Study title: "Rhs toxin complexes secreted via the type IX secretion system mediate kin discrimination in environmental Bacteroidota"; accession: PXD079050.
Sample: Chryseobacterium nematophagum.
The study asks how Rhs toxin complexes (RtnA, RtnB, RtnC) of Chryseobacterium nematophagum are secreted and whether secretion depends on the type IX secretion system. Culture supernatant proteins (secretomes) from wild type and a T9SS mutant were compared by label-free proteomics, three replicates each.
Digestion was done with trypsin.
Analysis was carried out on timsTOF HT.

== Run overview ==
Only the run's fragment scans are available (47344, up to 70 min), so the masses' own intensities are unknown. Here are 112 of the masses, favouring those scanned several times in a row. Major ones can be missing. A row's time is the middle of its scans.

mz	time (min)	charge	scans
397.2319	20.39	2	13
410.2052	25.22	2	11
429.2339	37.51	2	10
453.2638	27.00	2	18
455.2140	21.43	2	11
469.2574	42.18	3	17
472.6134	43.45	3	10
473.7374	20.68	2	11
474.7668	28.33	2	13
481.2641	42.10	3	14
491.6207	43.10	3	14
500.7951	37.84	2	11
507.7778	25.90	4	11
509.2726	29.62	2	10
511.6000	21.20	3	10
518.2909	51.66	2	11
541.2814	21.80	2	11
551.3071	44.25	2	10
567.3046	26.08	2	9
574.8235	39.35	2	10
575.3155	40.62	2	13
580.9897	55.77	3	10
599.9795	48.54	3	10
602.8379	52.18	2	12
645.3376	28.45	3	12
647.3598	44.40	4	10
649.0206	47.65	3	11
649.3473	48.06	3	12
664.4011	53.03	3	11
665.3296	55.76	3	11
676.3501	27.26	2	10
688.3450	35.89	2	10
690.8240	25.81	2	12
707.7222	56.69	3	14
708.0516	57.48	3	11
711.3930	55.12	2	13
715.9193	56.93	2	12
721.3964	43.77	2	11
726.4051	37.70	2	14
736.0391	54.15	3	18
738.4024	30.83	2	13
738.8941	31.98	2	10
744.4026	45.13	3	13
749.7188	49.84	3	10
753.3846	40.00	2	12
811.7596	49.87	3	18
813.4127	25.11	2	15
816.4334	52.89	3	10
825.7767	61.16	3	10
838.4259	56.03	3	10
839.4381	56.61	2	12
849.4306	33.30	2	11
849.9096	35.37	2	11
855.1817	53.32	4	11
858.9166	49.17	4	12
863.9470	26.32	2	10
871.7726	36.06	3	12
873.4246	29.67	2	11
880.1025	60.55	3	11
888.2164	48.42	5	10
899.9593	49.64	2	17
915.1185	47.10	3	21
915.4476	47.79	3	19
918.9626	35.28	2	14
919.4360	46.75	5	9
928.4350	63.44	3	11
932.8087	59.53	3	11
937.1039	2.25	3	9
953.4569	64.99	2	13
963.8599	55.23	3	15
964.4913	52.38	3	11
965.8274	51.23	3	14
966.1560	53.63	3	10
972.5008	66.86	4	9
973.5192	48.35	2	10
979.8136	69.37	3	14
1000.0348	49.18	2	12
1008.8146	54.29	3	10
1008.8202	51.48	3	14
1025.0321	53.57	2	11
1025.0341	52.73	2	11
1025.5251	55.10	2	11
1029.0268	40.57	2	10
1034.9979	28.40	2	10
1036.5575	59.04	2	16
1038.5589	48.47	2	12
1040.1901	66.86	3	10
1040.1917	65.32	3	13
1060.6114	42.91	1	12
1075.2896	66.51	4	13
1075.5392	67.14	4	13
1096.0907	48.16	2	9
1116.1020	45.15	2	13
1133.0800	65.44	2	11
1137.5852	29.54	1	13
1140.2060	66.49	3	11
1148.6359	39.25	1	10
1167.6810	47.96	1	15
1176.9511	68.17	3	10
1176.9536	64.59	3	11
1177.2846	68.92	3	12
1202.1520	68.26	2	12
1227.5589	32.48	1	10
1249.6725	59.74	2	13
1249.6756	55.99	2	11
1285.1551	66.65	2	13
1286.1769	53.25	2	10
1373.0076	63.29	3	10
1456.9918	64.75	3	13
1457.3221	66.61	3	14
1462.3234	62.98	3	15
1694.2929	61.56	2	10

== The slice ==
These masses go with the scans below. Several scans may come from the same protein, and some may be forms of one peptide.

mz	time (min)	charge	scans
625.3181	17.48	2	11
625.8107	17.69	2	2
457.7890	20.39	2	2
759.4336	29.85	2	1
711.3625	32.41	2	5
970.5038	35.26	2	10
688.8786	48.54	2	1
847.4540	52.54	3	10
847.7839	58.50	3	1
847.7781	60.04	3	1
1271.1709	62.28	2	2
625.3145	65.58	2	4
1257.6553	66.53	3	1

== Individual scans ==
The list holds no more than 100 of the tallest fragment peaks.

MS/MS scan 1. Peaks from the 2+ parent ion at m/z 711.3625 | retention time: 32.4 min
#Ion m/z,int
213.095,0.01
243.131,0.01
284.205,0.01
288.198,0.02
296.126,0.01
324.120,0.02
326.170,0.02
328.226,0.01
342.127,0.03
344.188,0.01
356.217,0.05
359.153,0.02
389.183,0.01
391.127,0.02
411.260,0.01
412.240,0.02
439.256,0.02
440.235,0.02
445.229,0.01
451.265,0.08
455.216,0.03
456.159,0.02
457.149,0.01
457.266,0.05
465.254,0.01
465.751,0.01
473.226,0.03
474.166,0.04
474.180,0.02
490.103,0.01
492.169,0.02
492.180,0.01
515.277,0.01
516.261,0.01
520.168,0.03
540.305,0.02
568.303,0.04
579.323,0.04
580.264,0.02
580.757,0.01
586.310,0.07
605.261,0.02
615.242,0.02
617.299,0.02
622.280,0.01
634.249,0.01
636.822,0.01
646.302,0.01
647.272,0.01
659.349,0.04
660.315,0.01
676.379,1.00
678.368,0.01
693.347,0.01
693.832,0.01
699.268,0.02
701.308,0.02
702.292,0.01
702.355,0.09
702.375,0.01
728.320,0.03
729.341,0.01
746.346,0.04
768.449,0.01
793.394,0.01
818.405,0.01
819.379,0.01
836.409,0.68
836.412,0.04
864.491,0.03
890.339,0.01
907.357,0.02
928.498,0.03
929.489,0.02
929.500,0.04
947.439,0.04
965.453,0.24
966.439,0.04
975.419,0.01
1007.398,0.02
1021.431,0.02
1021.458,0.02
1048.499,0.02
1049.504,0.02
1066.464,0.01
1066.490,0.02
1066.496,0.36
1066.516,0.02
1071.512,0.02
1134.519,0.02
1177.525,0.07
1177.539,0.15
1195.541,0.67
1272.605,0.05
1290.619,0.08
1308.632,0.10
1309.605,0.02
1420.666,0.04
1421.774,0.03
Top candidate: unassigned

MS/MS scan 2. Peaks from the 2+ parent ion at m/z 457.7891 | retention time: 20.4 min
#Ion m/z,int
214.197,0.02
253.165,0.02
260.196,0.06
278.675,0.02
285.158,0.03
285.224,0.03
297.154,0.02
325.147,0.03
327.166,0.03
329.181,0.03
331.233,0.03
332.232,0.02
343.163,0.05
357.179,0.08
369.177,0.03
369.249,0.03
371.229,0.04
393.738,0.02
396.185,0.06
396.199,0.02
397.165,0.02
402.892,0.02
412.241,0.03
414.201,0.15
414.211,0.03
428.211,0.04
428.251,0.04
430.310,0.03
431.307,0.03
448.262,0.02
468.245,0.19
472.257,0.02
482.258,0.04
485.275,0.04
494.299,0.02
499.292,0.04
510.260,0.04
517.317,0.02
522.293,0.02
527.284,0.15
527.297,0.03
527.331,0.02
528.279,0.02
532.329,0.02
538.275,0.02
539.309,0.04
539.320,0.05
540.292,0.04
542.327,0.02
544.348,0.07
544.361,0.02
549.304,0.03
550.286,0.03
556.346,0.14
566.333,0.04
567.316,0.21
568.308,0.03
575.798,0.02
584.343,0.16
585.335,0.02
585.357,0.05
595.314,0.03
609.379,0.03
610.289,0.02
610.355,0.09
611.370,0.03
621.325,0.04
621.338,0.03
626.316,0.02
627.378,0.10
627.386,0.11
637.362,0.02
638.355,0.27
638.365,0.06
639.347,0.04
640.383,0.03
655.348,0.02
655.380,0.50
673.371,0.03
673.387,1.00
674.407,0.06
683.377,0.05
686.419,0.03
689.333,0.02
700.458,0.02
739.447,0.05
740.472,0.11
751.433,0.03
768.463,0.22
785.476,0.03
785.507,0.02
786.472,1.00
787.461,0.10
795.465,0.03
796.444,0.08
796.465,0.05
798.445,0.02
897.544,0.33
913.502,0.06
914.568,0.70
Top candidate: KIENVAIK (99%)
From: DUF4920 domain-containing protein (D1632_11780, A0A3M7L6D8)
Fragment annotation:
ion	m/z
y2	260.196
internal NVA	285.158
y3	331.233
internal ENV	343.163
internal IEN	357.179
b3	371.229
y7 2+	393.738
internal ENVA	414.201
y4	430.310
b4-NH3	468.245
b4	485.275
y5	544.348
a5	556.346
b5-H2O	566.333
b5-NH3	567.316
b5	584.343
a6	627.386
b6-H2O	637.362
b6-NH3	638.355
b6	655.380
y6	673.387
a7	740.472
b7-NH3	751.433
b7	768.463
y7	786.472
prec	914.568

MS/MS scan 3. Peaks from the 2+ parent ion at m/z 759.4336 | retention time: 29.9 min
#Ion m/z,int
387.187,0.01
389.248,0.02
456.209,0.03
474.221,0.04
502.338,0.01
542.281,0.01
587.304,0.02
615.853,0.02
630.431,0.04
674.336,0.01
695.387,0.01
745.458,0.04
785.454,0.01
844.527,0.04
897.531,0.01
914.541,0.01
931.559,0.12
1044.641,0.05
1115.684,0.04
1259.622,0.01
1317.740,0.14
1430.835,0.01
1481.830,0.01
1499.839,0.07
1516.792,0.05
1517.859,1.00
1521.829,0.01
Top candidate: SLSDAISVDKLNKK (99%)
From: DUF4920 domain-containing protein (D1632_11780, A0A3M7L6D8)
Fragment annotation:
ion	m/z
internal LSDA	387.187
y3	389.248
b5-H2O	456.209
b5	474.221
y4	502.338
b6	587.304
y11 2+	615.853
y5	630.431
b7	674.336
y6	745.458
y7	844.527
y8-NH3	914.541
y8	931.559
y9	1044.641
y10	1115.684
y12	1317.740
y13	1430.835
prec	1517.859

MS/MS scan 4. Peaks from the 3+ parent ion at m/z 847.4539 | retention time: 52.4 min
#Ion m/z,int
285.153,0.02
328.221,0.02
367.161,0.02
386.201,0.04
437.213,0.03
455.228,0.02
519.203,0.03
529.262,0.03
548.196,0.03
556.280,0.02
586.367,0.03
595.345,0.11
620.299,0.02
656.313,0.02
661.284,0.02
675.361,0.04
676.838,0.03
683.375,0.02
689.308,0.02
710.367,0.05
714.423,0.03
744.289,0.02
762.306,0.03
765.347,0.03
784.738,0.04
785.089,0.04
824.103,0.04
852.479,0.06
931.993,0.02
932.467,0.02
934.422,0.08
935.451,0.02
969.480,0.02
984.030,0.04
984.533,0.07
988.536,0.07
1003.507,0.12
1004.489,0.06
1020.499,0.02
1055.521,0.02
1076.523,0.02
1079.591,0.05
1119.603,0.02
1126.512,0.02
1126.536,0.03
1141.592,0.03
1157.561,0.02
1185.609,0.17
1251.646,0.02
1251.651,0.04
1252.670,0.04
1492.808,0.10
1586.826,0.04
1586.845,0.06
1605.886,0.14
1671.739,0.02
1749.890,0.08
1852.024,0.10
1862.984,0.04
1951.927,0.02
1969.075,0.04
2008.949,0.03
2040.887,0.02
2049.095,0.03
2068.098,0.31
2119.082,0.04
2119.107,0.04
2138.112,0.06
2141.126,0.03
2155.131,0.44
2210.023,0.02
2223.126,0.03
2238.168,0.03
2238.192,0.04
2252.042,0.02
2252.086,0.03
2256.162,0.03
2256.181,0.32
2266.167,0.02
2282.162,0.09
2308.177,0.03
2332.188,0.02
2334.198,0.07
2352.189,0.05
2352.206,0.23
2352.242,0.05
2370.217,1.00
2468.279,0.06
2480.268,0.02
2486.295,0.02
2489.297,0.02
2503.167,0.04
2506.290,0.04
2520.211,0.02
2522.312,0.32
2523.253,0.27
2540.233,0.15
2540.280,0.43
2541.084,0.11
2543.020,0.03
Top candidate: AVNTSTDFVIQLDNAIKN[+0.9840]SYVVK (95%)
From: T9SS C-terminal target domain-containing protein (D1632_04700, A0A3M7LCL1)
Fragment annotation:
ion	m/z
b3	285.153
y3-NH3	328.221
b4	386.201
b5-H2O	455.228
b6-H2O	556.280
y5	595.345
b7	689.308
y6	710.367
b9	935.451
y17 2+	984.030
y17 2+ iso1	984.533
y10-NH3	1119.603
y21 2+	1185.609
y11	1251.651
y13	1492.808
y14	1605.886
y16	1852.024
y18	2068.098
y19-NH3	2138.112
y19	2155.131
y20-H2O	2238.168
y20	2256.181
y21-H2O	2352.206
y21	2370.217

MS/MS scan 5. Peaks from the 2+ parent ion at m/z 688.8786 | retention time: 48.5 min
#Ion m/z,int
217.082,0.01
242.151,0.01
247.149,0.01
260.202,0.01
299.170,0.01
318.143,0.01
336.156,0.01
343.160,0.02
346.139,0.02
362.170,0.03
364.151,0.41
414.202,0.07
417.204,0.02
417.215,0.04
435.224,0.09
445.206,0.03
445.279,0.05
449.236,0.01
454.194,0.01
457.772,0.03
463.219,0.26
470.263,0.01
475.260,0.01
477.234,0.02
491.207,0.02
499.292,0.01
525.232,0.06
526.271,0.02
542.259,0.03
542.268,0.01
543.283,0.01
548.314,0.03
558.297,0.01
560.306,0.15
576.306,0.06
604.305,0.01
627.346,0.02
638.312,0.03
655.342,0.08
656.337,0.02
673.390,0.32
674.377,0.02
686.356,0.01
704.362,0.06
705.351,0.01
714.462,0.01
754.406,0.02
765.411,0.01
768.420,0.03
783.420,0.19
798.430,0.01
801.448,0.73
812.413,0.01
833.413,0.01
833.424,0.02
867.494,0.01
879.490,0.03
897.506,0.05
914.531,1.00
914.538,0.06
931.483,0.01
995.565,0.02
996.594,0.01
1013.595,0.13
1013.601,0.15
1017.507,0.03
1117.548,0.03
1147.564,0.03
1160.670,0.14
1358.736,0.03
Top candidate: TDFVIQLDNAIK (99%)
From: T9SS C-terminal target domain-containing protein (D1632_04700, A0A3M7LCL1)
Fragment annotation:
ion	m/z
b2	217.082
internal IQ	242.151
internal NAI	299.170
a3	336.156
internal LDN	343.160
b3-H2O	346.139
internal DFV	362.170
b3	364.151
internal LDNA	414.202
a4	435.224
b4-H2O	445.206
y4	445.279
y8 2+	457.772
b4	463.219
internal IQLD	470.263
internal DFVI	475.260
y5-NH3	543.283
b5-H2O	558.297
y5	560.306
b5	576.306
y6	673.390
b6-H2O	686.356
b6	704.362
y7	801.448
y8-NH3	897.506
y8	914.531
y9	1013.601
b10	1117.548
y10	1160.670

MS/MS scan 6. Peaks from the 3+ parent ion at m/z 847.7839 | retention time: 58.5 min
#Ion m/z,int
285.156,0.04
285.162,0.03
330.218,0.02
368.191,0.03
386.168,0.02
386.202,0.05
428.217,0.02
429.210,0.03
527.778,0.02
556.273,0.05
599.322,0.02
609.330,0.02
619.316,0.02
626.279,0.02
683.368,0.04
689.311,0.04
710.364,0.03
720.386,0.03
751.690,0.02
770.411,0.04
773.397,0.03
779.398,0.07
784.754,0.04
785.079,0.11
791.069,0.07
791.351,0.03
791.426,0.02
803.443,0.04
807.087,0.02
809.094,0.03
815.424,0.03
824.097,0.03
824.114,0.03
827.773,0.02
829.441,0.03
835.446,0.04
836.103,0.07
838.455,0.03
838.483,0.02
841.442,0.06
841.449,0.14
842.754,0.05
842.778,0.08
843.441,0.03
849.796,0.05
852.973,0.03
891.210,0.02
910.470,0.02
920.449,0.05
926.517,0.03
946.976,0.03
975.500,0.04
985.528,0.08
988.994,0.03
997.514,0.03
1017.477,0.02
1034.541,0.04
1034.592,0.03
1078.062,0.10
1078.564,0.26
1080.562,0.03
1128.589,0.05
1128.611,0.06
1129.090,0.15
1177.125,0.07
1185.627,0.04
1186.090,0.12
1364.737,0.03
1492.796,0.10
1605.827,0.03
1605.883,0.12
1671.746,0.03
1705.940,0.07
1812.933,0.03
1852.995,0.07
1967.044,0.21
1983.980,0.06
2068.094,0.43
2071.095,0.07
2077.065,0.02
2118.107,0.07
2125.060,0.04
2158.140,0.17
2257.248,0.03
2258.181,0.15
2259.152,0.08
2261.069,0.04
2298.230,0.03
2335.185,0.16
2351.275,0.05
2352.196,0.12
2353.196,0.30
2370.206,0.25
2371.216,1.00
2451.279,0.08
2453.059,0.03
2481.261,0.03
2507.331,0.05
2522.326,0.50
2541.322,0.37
Top candidate: AVNTSTDFVIQLDNAIKN[+0.9840]SYVVK picked at isotope +1 (90%)
From: T9SS C-terminal target domain-containing protein (D1632_04700, A0A3M7LCL1)
Fragment annotation:
ion	m/z
b3	285.156
b4-H2O	368.191
b4	386.202
b6-H2O	556.273
b7	689.311
y6	710.364
y14 2+	803.443
y7	838.455
prec-H2O 3+	841.442
y15 2+	852.973
y16 2+	926.517
y17-NH3 2+	975.500
y18 2+	1034.541
y19 2+	1078.062
y19 2+ iso1	1078.564
y20 2+	1128.589
y20 2+ iso1	1129.090
y12	1364.737
y13	1492.796
y14	1605.883
b17-H2O	1812.933
y17	1967.044
y18	2068.094
y21-H2O	2352.196
y21-NH3	2353.196
y21	2370.206
y21 iso1	2371.216
y22-H2O	2451.279

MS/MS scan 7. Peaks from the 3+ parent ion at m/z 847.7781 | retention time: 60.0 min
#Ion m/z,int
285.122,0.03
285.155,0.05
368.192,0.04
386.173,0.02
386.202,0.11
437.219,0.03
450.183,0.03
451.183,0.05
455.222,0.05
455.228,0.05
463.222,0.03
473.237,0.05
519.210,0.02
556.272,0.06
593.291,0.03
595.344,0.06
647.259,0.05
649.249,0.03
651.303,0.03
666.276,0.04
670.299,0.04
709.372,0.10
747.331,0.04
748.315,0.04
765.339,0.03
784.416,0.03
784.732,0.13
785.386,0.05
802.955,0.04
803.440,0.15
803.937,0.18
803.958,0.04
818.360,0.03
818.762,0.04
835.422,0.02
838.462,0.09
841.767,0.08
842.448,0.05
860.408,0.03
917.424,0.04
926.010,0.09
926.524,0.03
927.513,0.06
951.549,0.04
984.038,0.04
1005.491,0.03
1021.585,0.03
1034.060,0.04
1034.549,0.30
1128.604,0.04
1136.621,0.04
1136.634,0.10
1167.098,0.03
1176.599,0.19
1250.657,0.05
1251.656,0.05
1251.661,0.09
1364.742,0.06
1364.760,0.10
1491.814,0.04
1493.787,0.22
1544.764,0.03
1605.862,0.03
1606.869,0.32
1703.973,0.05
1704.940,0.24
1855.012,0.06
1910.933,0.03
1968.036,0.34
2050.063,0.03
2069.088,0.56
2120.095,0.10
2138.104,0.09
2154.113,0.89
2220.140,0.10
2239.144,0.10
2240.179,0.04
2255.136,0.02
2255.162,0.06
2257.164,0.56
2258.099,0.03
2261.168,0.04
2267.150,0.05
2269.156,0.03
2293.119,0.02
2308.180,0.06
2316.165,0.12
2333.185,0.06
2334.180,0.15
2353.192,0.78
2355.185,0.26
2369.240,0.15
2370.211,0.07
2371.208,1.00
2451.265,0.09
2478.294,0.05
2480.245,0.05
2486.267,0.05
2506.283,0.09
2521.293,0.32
Top candidate: AVNTSTDFVIQLDNAIKN[+0.9840]SYVVK picked at isotope +1 (75%); else AVNTSTDFVIQ[+0.9840]LDNAIKN[+0.9840]SYVVK (15%)
The extra dalton could be deamidation or an isotope peak.
From: T9SS C-terminal target domain-containing protein (D1632_04700, A0A3M7LCL1)
Fragment annotation under the best match:
ion	m/z
b3	285.155
b4-H2O	368.192
b4	386.202
internal STDF	451.183
b5-H2O	455.222
internal TDFV	463.222
b5	473.237
b6-H2O	556.272
y5	595.344
y14 2+	803.440
y14 2+ iso1	803.937
b8-H2O	818.360
y7	838.462
prec-NH3 3+	841.767
b9-H2O	917.424
y16 2+	926.524
y8	951.549
y17 2+	984.038
y18 2+	1034.549
y20 2+	1128.604
y10	1136.634
b11	1176.599
y11	1251.656
y12	1364.742
y14	1605.862
y14 iso1	1606.869
y15	1704.940
y18-H2O	2050.063
y19-NH3	2138.104
y20-NH3	2239.144
y21-NH3	2353.192
y21	2370.211
y21 iso1	2371.208
y22-H2O	2451.265

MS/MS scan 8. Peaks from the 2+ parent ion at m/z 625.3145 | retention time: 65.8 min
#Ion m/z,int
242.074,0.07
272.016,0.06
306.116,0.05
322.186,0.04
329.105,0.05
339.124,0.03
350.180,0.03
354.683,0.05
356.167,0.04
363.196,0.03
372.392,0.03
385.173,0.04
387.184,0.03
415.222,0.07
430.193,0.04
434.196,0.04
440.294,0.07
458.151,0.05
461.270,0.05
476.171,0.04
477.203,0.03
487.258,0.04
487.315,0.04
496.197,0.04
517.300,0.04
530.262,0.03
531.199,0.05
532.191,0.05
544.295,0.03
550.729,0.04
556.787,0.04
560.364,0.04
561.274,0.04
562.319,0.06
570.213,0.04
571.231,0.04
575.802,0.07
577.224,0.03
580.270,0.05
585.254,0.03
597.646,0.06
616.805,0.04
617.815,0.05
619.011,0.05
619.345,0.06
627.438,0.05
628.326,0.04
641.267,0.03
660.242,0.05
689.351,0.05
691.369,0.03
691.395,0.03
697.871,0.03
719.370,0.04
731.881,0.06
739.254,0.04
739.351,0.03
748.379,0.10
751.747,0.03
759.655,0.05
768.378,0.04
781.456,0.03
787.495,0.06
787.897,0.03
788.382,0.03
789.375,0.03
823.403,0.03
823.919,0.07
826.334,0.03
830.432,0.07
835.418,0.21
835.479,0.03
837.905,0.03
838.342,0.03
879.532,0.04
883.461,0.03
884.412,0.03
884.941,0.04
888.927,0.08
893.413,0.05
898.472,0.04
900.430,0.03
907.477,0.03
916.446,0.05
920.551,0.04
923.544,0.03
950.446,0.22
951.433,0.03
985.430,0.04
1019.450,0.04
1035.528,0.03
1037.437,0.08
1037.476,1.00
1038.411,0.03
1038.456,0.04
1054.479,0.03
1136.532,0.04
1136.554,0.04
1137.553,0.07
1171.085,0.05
Top candidate: IVSDSGETVNTK (99%)
From: T9SS C-terminal target domain-containing protein (D1632_04700, A0A3M7LCL1)
Fragment annotation:
ion	m/z
b4	415.222
y4	461.270
y5	562.319
prec-NH3 2+	616.805
y6	691.369
y7	748.379
b8	789.375
y8	835.418
y9	950.446
b10-NH3	985.430
y10-H2O	1019.450
y10	1037.476
y11	1136.532

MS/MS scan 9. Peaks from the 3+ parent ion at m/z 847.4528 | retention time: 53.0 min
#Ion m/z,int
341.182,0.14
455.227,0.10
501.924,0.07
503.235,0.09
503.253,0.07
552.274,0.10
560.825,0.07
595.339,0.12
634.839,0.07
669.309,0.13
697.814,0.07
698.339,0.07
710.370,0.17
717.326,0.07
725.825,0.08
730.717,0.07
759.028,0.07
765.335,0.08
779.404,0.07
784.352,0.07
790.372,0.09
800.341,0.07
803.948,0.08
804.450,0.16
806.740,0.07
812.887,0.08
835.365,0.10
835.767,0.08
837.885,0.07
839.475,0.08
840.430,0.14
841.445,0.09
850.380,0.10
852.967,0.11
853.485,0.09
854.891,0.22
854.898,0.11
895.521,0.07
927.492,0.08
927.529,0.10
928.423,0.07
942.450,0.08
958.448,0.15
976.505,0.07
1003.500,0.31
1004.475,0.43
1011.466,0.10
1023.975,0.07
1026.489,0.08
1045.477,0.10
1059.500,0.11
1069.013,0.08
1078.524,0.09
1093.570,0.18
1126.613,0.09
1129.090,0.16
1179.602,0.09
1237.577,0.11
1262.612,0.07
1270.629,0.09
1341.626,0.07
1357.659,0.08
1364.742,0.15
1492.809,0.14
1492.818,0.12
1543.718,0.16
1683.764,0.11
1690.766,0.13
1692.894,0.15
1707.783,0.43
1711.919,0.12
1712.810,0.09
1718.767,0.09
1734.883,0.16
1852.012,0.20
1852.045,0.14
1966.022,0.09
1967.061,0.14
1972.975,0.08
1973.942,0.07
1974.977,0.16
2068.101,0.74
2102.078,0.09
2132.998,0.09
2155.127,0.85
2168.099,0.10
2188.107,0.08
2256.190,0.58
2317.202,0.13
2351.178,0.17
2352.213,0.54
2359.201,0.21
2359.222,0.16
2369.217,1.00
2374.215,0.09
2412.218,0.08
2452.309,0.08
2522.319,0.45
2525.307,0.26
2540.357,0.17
The same precursor as scan 4. The peaks in common include that scan's y5, y6, y13, y16, y18, y19 and y20.
Top candidate: AVNTSTDFVIQLDNAIKN[+0.9840]SYVVK (75%)
From: T9SS C-terminal target domain-containing protein (D1632_04700, A0A3M7LCL1), if the peptide is right
Fragment annotation:
ion	m/z
b5-H2O	455.227
y5	595.339
y6	710.370
prec-H2O 3+	841.445
y15 2+	852.967
y12	1364.742
y13	1492.809
y16	1852.012
y17	1967.061
y18	2068.101
y19	2155.127
y20	2256.190
y21-H2O	2352.213
y22-NH3	2452.309

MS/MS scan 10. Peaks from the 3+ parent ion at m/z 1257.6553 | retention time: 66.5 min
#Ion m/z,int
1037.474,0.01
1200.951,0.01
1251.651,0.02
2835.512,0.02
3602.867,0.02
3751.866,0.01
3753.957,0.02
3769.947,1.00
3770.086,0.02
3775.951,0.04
Top candidate: AVNTSTDFVIQLDNAIKNSYVVKIVSDSGETVNTK picked at isotope +1 (30%); else AVN[+0.9840]TSTDFVIQLDNAIKNSYVVKIVSDSGETVNTK (15%)
From: T9SS C-terminal target domain-containing protein (D1632_04700, A0A3M7LCL1), if the peptide is right
Fragment annotation under the best match:
ion	m/z
y10	1037.474
prec-NH3 3+	1251.651
y26	2835.512
prec	3769.947

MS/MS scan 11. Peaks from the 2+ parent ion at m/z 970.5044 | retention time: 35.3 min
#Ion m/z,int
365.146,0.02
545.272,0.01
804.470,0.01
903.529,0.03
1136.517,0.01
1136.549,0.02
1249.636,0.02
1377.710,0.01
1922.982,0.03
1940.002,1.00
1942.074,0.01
Top candidate: NSYVVKIVSDSGETVNTK (90%)
From: T9SS C-terminal target domain-containing protein (D1632_04700, A0A3M7LCL1)
Fragment annotation:
ion	m/z
b3	365.146
b5-H2O	545.272
b7	804.470
b8	903.529
y11	1136.549
b12	1249.636
y13	1377.710
prec	1940.002

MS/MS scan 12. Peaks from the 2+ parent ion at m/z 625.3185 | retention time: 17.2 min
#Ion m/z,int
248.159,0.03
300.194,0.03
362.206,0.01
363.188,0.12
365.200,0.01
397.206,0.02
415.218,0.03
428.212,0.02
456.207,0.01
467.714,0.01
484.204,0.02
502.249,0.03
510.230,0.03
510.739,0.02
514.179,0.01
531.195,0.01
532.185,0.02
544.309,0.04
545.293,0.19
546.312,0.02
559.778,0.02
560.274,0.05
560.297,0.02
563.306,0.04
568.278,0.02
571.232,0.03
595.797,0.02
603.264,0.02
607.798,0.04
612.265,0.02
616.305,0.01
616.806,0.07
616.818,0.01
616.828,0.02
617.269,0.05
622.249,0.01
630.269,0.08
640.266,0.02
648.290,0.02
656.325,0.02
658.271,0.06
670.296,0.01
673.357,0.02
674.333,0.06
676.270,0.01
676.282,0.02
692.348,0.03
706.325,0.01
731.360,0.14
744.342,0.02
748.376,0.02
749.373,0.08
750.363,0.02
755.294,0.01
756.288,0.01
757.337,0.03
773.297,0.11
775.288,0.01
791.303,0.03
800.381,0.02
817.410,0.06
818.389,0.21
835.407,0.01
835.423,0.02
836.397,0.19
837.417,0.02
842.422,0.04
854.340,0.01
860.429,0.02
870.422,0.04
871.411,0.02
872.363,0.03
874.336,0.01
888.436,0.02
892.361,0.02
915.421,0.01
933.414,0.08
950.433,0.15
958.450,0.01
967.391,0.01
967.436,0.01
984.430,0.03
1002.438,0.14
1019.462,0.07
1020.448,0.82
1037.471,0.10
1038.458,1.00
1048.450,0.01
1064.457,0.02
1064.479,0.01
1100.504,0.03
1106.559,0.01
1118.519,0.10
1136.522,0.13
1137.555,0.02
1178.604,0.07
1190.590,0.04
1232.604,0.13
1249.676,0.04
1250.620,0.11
Same precursor as scan 8, but 49 min earlier. Shared peaks include that scan's b4, y7, y8, y9, y10 and y11.
Top candidate: IVSDSGETVNTK (99%)
From: T9SS C-terminal target domain-containing protein (D1632_04700, A0A3M7LCL1)
Fragment annotation:
ion	m/z
y2	248.159
b3	300.194
y3	362.206
b4-H2O	397.206
b4	415.218
b5	502.249
y10-H2O 2+	510.230
y5-H2O	544.309
y5-NH3	545.293
y11-H2O 2+	559.778
prec-H2O 2+	616.305
prec-NH3 2+	616.806
b7-H2O	670.296
y6-H2O	673.357
y6-NH3	674.333
y7-NH3	731.360
y7	748.376
y8-H2O	817.410
y8-NH3	818.389
y8	835.423
a9	860.429
b9-H2O	870.422
b9	888.436
y9-NH3	933.414
y9	950.433
y10-H2O	1019.462
y10-NH3	1020.448
y10	1037.471
y11-H2O	1118.519
y11	1136.522

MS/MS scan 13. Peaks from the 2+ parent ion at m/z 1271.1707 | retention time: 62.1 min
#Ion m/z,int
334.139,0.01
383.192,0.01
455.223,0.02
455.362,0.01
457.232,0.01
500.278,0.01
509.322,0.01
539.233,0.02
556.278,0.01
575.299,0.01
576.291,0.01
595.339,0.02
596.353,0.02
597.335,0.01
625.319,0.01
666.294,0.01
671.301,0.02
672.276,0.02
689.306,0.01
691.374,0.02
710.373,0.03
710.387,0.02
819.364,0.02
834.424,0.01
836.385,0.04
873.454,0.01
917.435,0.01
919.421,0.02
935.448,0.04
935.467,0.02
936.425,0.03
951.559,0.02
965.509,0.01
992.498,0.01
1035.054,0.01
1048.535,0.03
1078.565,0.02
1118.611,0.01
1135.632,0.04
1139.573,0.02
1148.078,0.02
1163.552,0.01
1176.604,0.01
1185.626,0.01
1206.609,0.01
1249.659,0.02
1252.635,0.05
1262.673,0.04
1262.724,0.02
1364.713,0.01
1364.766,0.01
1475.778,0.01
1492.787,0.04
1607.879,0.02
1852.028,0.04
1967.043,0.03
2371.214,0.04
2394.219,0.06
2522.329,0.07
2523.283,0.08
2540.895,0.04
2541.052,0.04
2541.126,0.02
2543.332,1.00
Top candidate: AVNTSTDFVIQLDNAIKN[+0.9840]SYVVK picked at isotope +1 (90%)
From: T9SS C-terminal target domain-containing protein (D1632_04700, A0A3M7LCL1)
Fragment annotation:
ion	m/z
b5-H2O	455.223
b6-H2O	556.278
y5	595.339
b7-H2O	671.301
b7-NH3	672.276
b7	689.306
y6	710.373
b8-NH3	819.364
b8	836.385
b9-H2O	917.435
b9	935.448
y8	951.559
b10	1048.535
y10-H2O	1118.611
b21-NH3 2+	1139.573
b21 2+	1148.078
b11	1176.604
y21 2+	1185.626
y12	1364.766
y13-NH3	1475.778
y13	1492.787
y16	1852.028
y17	1967.043
b22	2394.219

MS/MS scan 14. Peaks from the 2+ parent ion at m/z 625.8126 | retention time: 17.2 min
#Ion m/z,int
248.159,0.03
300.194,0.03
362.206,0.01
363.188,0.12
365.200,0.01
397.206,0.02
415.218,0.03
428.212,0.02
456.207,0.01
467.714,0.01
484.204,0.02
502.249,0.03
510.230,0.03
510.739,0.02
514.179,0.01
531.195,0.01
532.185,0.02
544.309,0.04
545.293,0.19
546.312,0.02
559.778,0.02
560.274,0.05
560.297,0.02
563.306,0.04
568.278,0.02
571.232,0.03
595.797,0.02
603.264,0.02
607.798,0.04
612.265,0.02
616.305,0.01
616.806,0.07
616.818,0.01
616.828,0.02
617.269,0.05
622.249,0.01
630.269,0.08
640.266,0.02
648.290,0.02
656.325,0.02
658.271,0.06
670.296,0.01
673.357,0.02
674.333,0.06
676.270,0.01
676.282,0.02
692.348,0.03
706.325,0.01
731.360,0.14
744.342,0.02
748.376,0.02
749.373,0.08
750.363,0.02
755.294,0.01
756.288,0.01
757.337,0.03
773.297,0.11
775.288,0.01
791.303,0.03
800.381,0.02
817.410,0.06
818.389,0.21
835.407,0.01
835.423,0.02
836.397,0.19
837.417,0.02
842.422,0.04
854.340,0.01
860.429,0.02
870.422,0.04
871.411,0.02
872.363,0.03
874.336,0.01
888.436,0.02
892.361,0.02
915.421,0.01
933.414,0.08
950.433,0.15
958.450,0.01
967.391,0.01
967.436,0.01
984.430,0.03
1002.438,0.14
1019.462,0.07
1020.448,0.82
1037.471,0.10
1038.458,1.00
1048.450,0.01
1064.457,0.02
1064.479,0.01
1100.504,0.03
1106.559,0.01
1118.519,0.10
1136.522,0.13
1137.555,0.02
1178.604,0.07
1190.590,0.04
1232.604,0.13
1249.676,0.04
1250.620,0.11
Compared with scan 12, this peptide measures about 0.99 Da heavier. The peaks in common include scan 12's b3, b4, b5, b9 and y2. Shifted by that mass: scan 12's y3 to 363.188, y7 to 749.373, y8 to 836.397, y10 to 1038.458.
Top candidate: IVSDSGETVN[+0.9840]TK (95%)
From: T9SS C-terminal target domain-containing protein (D1632_04700, A0A3M7LCL1)
Fragment annotation:
ion	m/z
y2	248.159
b3	300.194
y3	363.188
b4-H2O	397.206
b4	415.218
b5	502.249
y5-H2O	545.293
y5	563.306
prec-H2O 2+	616.806
b7-H2O	670.296
y6-H2O	674.333
y6	692.348
y7-H2O	731.360
y7	749.373
y8-H2O	818.389
y8	836.397
b9-H2O	870.422
b9	888.436
y9-H2O	933.414
y10-H2O	1020.448
y10	1038.458
prec	1250.620

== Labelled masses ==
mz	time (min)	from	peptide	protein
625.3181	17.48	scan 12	IVSDSGETVNTK	T9SS C-terminal target domain-containing protein (A0A3M7LCL1)
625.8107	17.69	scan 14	IVSDSGETVN[+0.9840]TK	T9SS C-terminal target domain-containing protein (A0A3M7LCL1)
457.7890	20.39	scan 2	KIENVAIK	DUF4920 domain-containing protein (A0A3M7L6D8)
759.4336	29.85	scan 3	SLSDAISVDKLNKK	DUF4920 domain-containing protein (A0A3M7L6D8)
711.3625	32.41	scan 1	unknown	-
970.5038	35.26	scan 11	NSYVVKIVSDSGETVNTK	T9SS C-terminal target domain-containing protein (A0A3M7LCL1)
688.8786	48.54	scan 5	TDFVIQLDNAIK	T9SS C-terminal target domain-containing protein (A0A3M7LCL1)
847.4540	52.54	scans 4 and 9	AVNTSTDFVIQLDNAIKN[+0.9840]SYVVK	T9SS C-terminal target domain-containing protein (A0A3M7LCL1)
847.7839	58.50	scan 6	AVNTSTDFVIQLDNAIKN[+0.9840]SYVVK picked at isotope +1	T9SS C-terminal target domain-containing protein (A0A3M7LCL1)
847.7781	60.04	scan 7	AVNTSTDFVIQLDNAIKN[+0.9840]SYVVK picked at isotope +1 (uncertain)	T9SS C-terminal target domain-containing protein (A0A3M7LCL1)
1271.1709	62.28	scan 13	AVNTSTDFVIQLDNAIKN[+0.9840]SYVVK picked at isotope +1	T9SS C-terminal target domain-containing protein (A0A3M7LCL1)
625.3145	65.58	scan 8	IVSDSGETVNTK	T9SS C-terminal target domain-containing protein (A0A3M7LCL1)
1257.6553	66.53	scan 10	AVNTSTDFVIQLDNAIKNSYVVKIVSDSGETVNTK picked at isotope +1 (only a guess)	T9SS C-terminal target domain-containing protein (A0A3M7LCL1), if the peptide is right

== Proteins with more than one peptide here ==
- Scans 2 and 3: 2 peptides of DUF4920 domain-containing protein (D1632_11780, A0A3M7L6D8). These scans cover residues 49-62 and 69-76 of its 171 residues.
- Scans 4, 5, 6, 7, 8, 11, 12, 13 and 14: 4 peptides of T9SS C-terminal target domain-containing protein (D1632_04700, A0A3M7LCL1). These scans cover residues 616-650 of its 653 residues. Scans 9 and 10 may belong here too.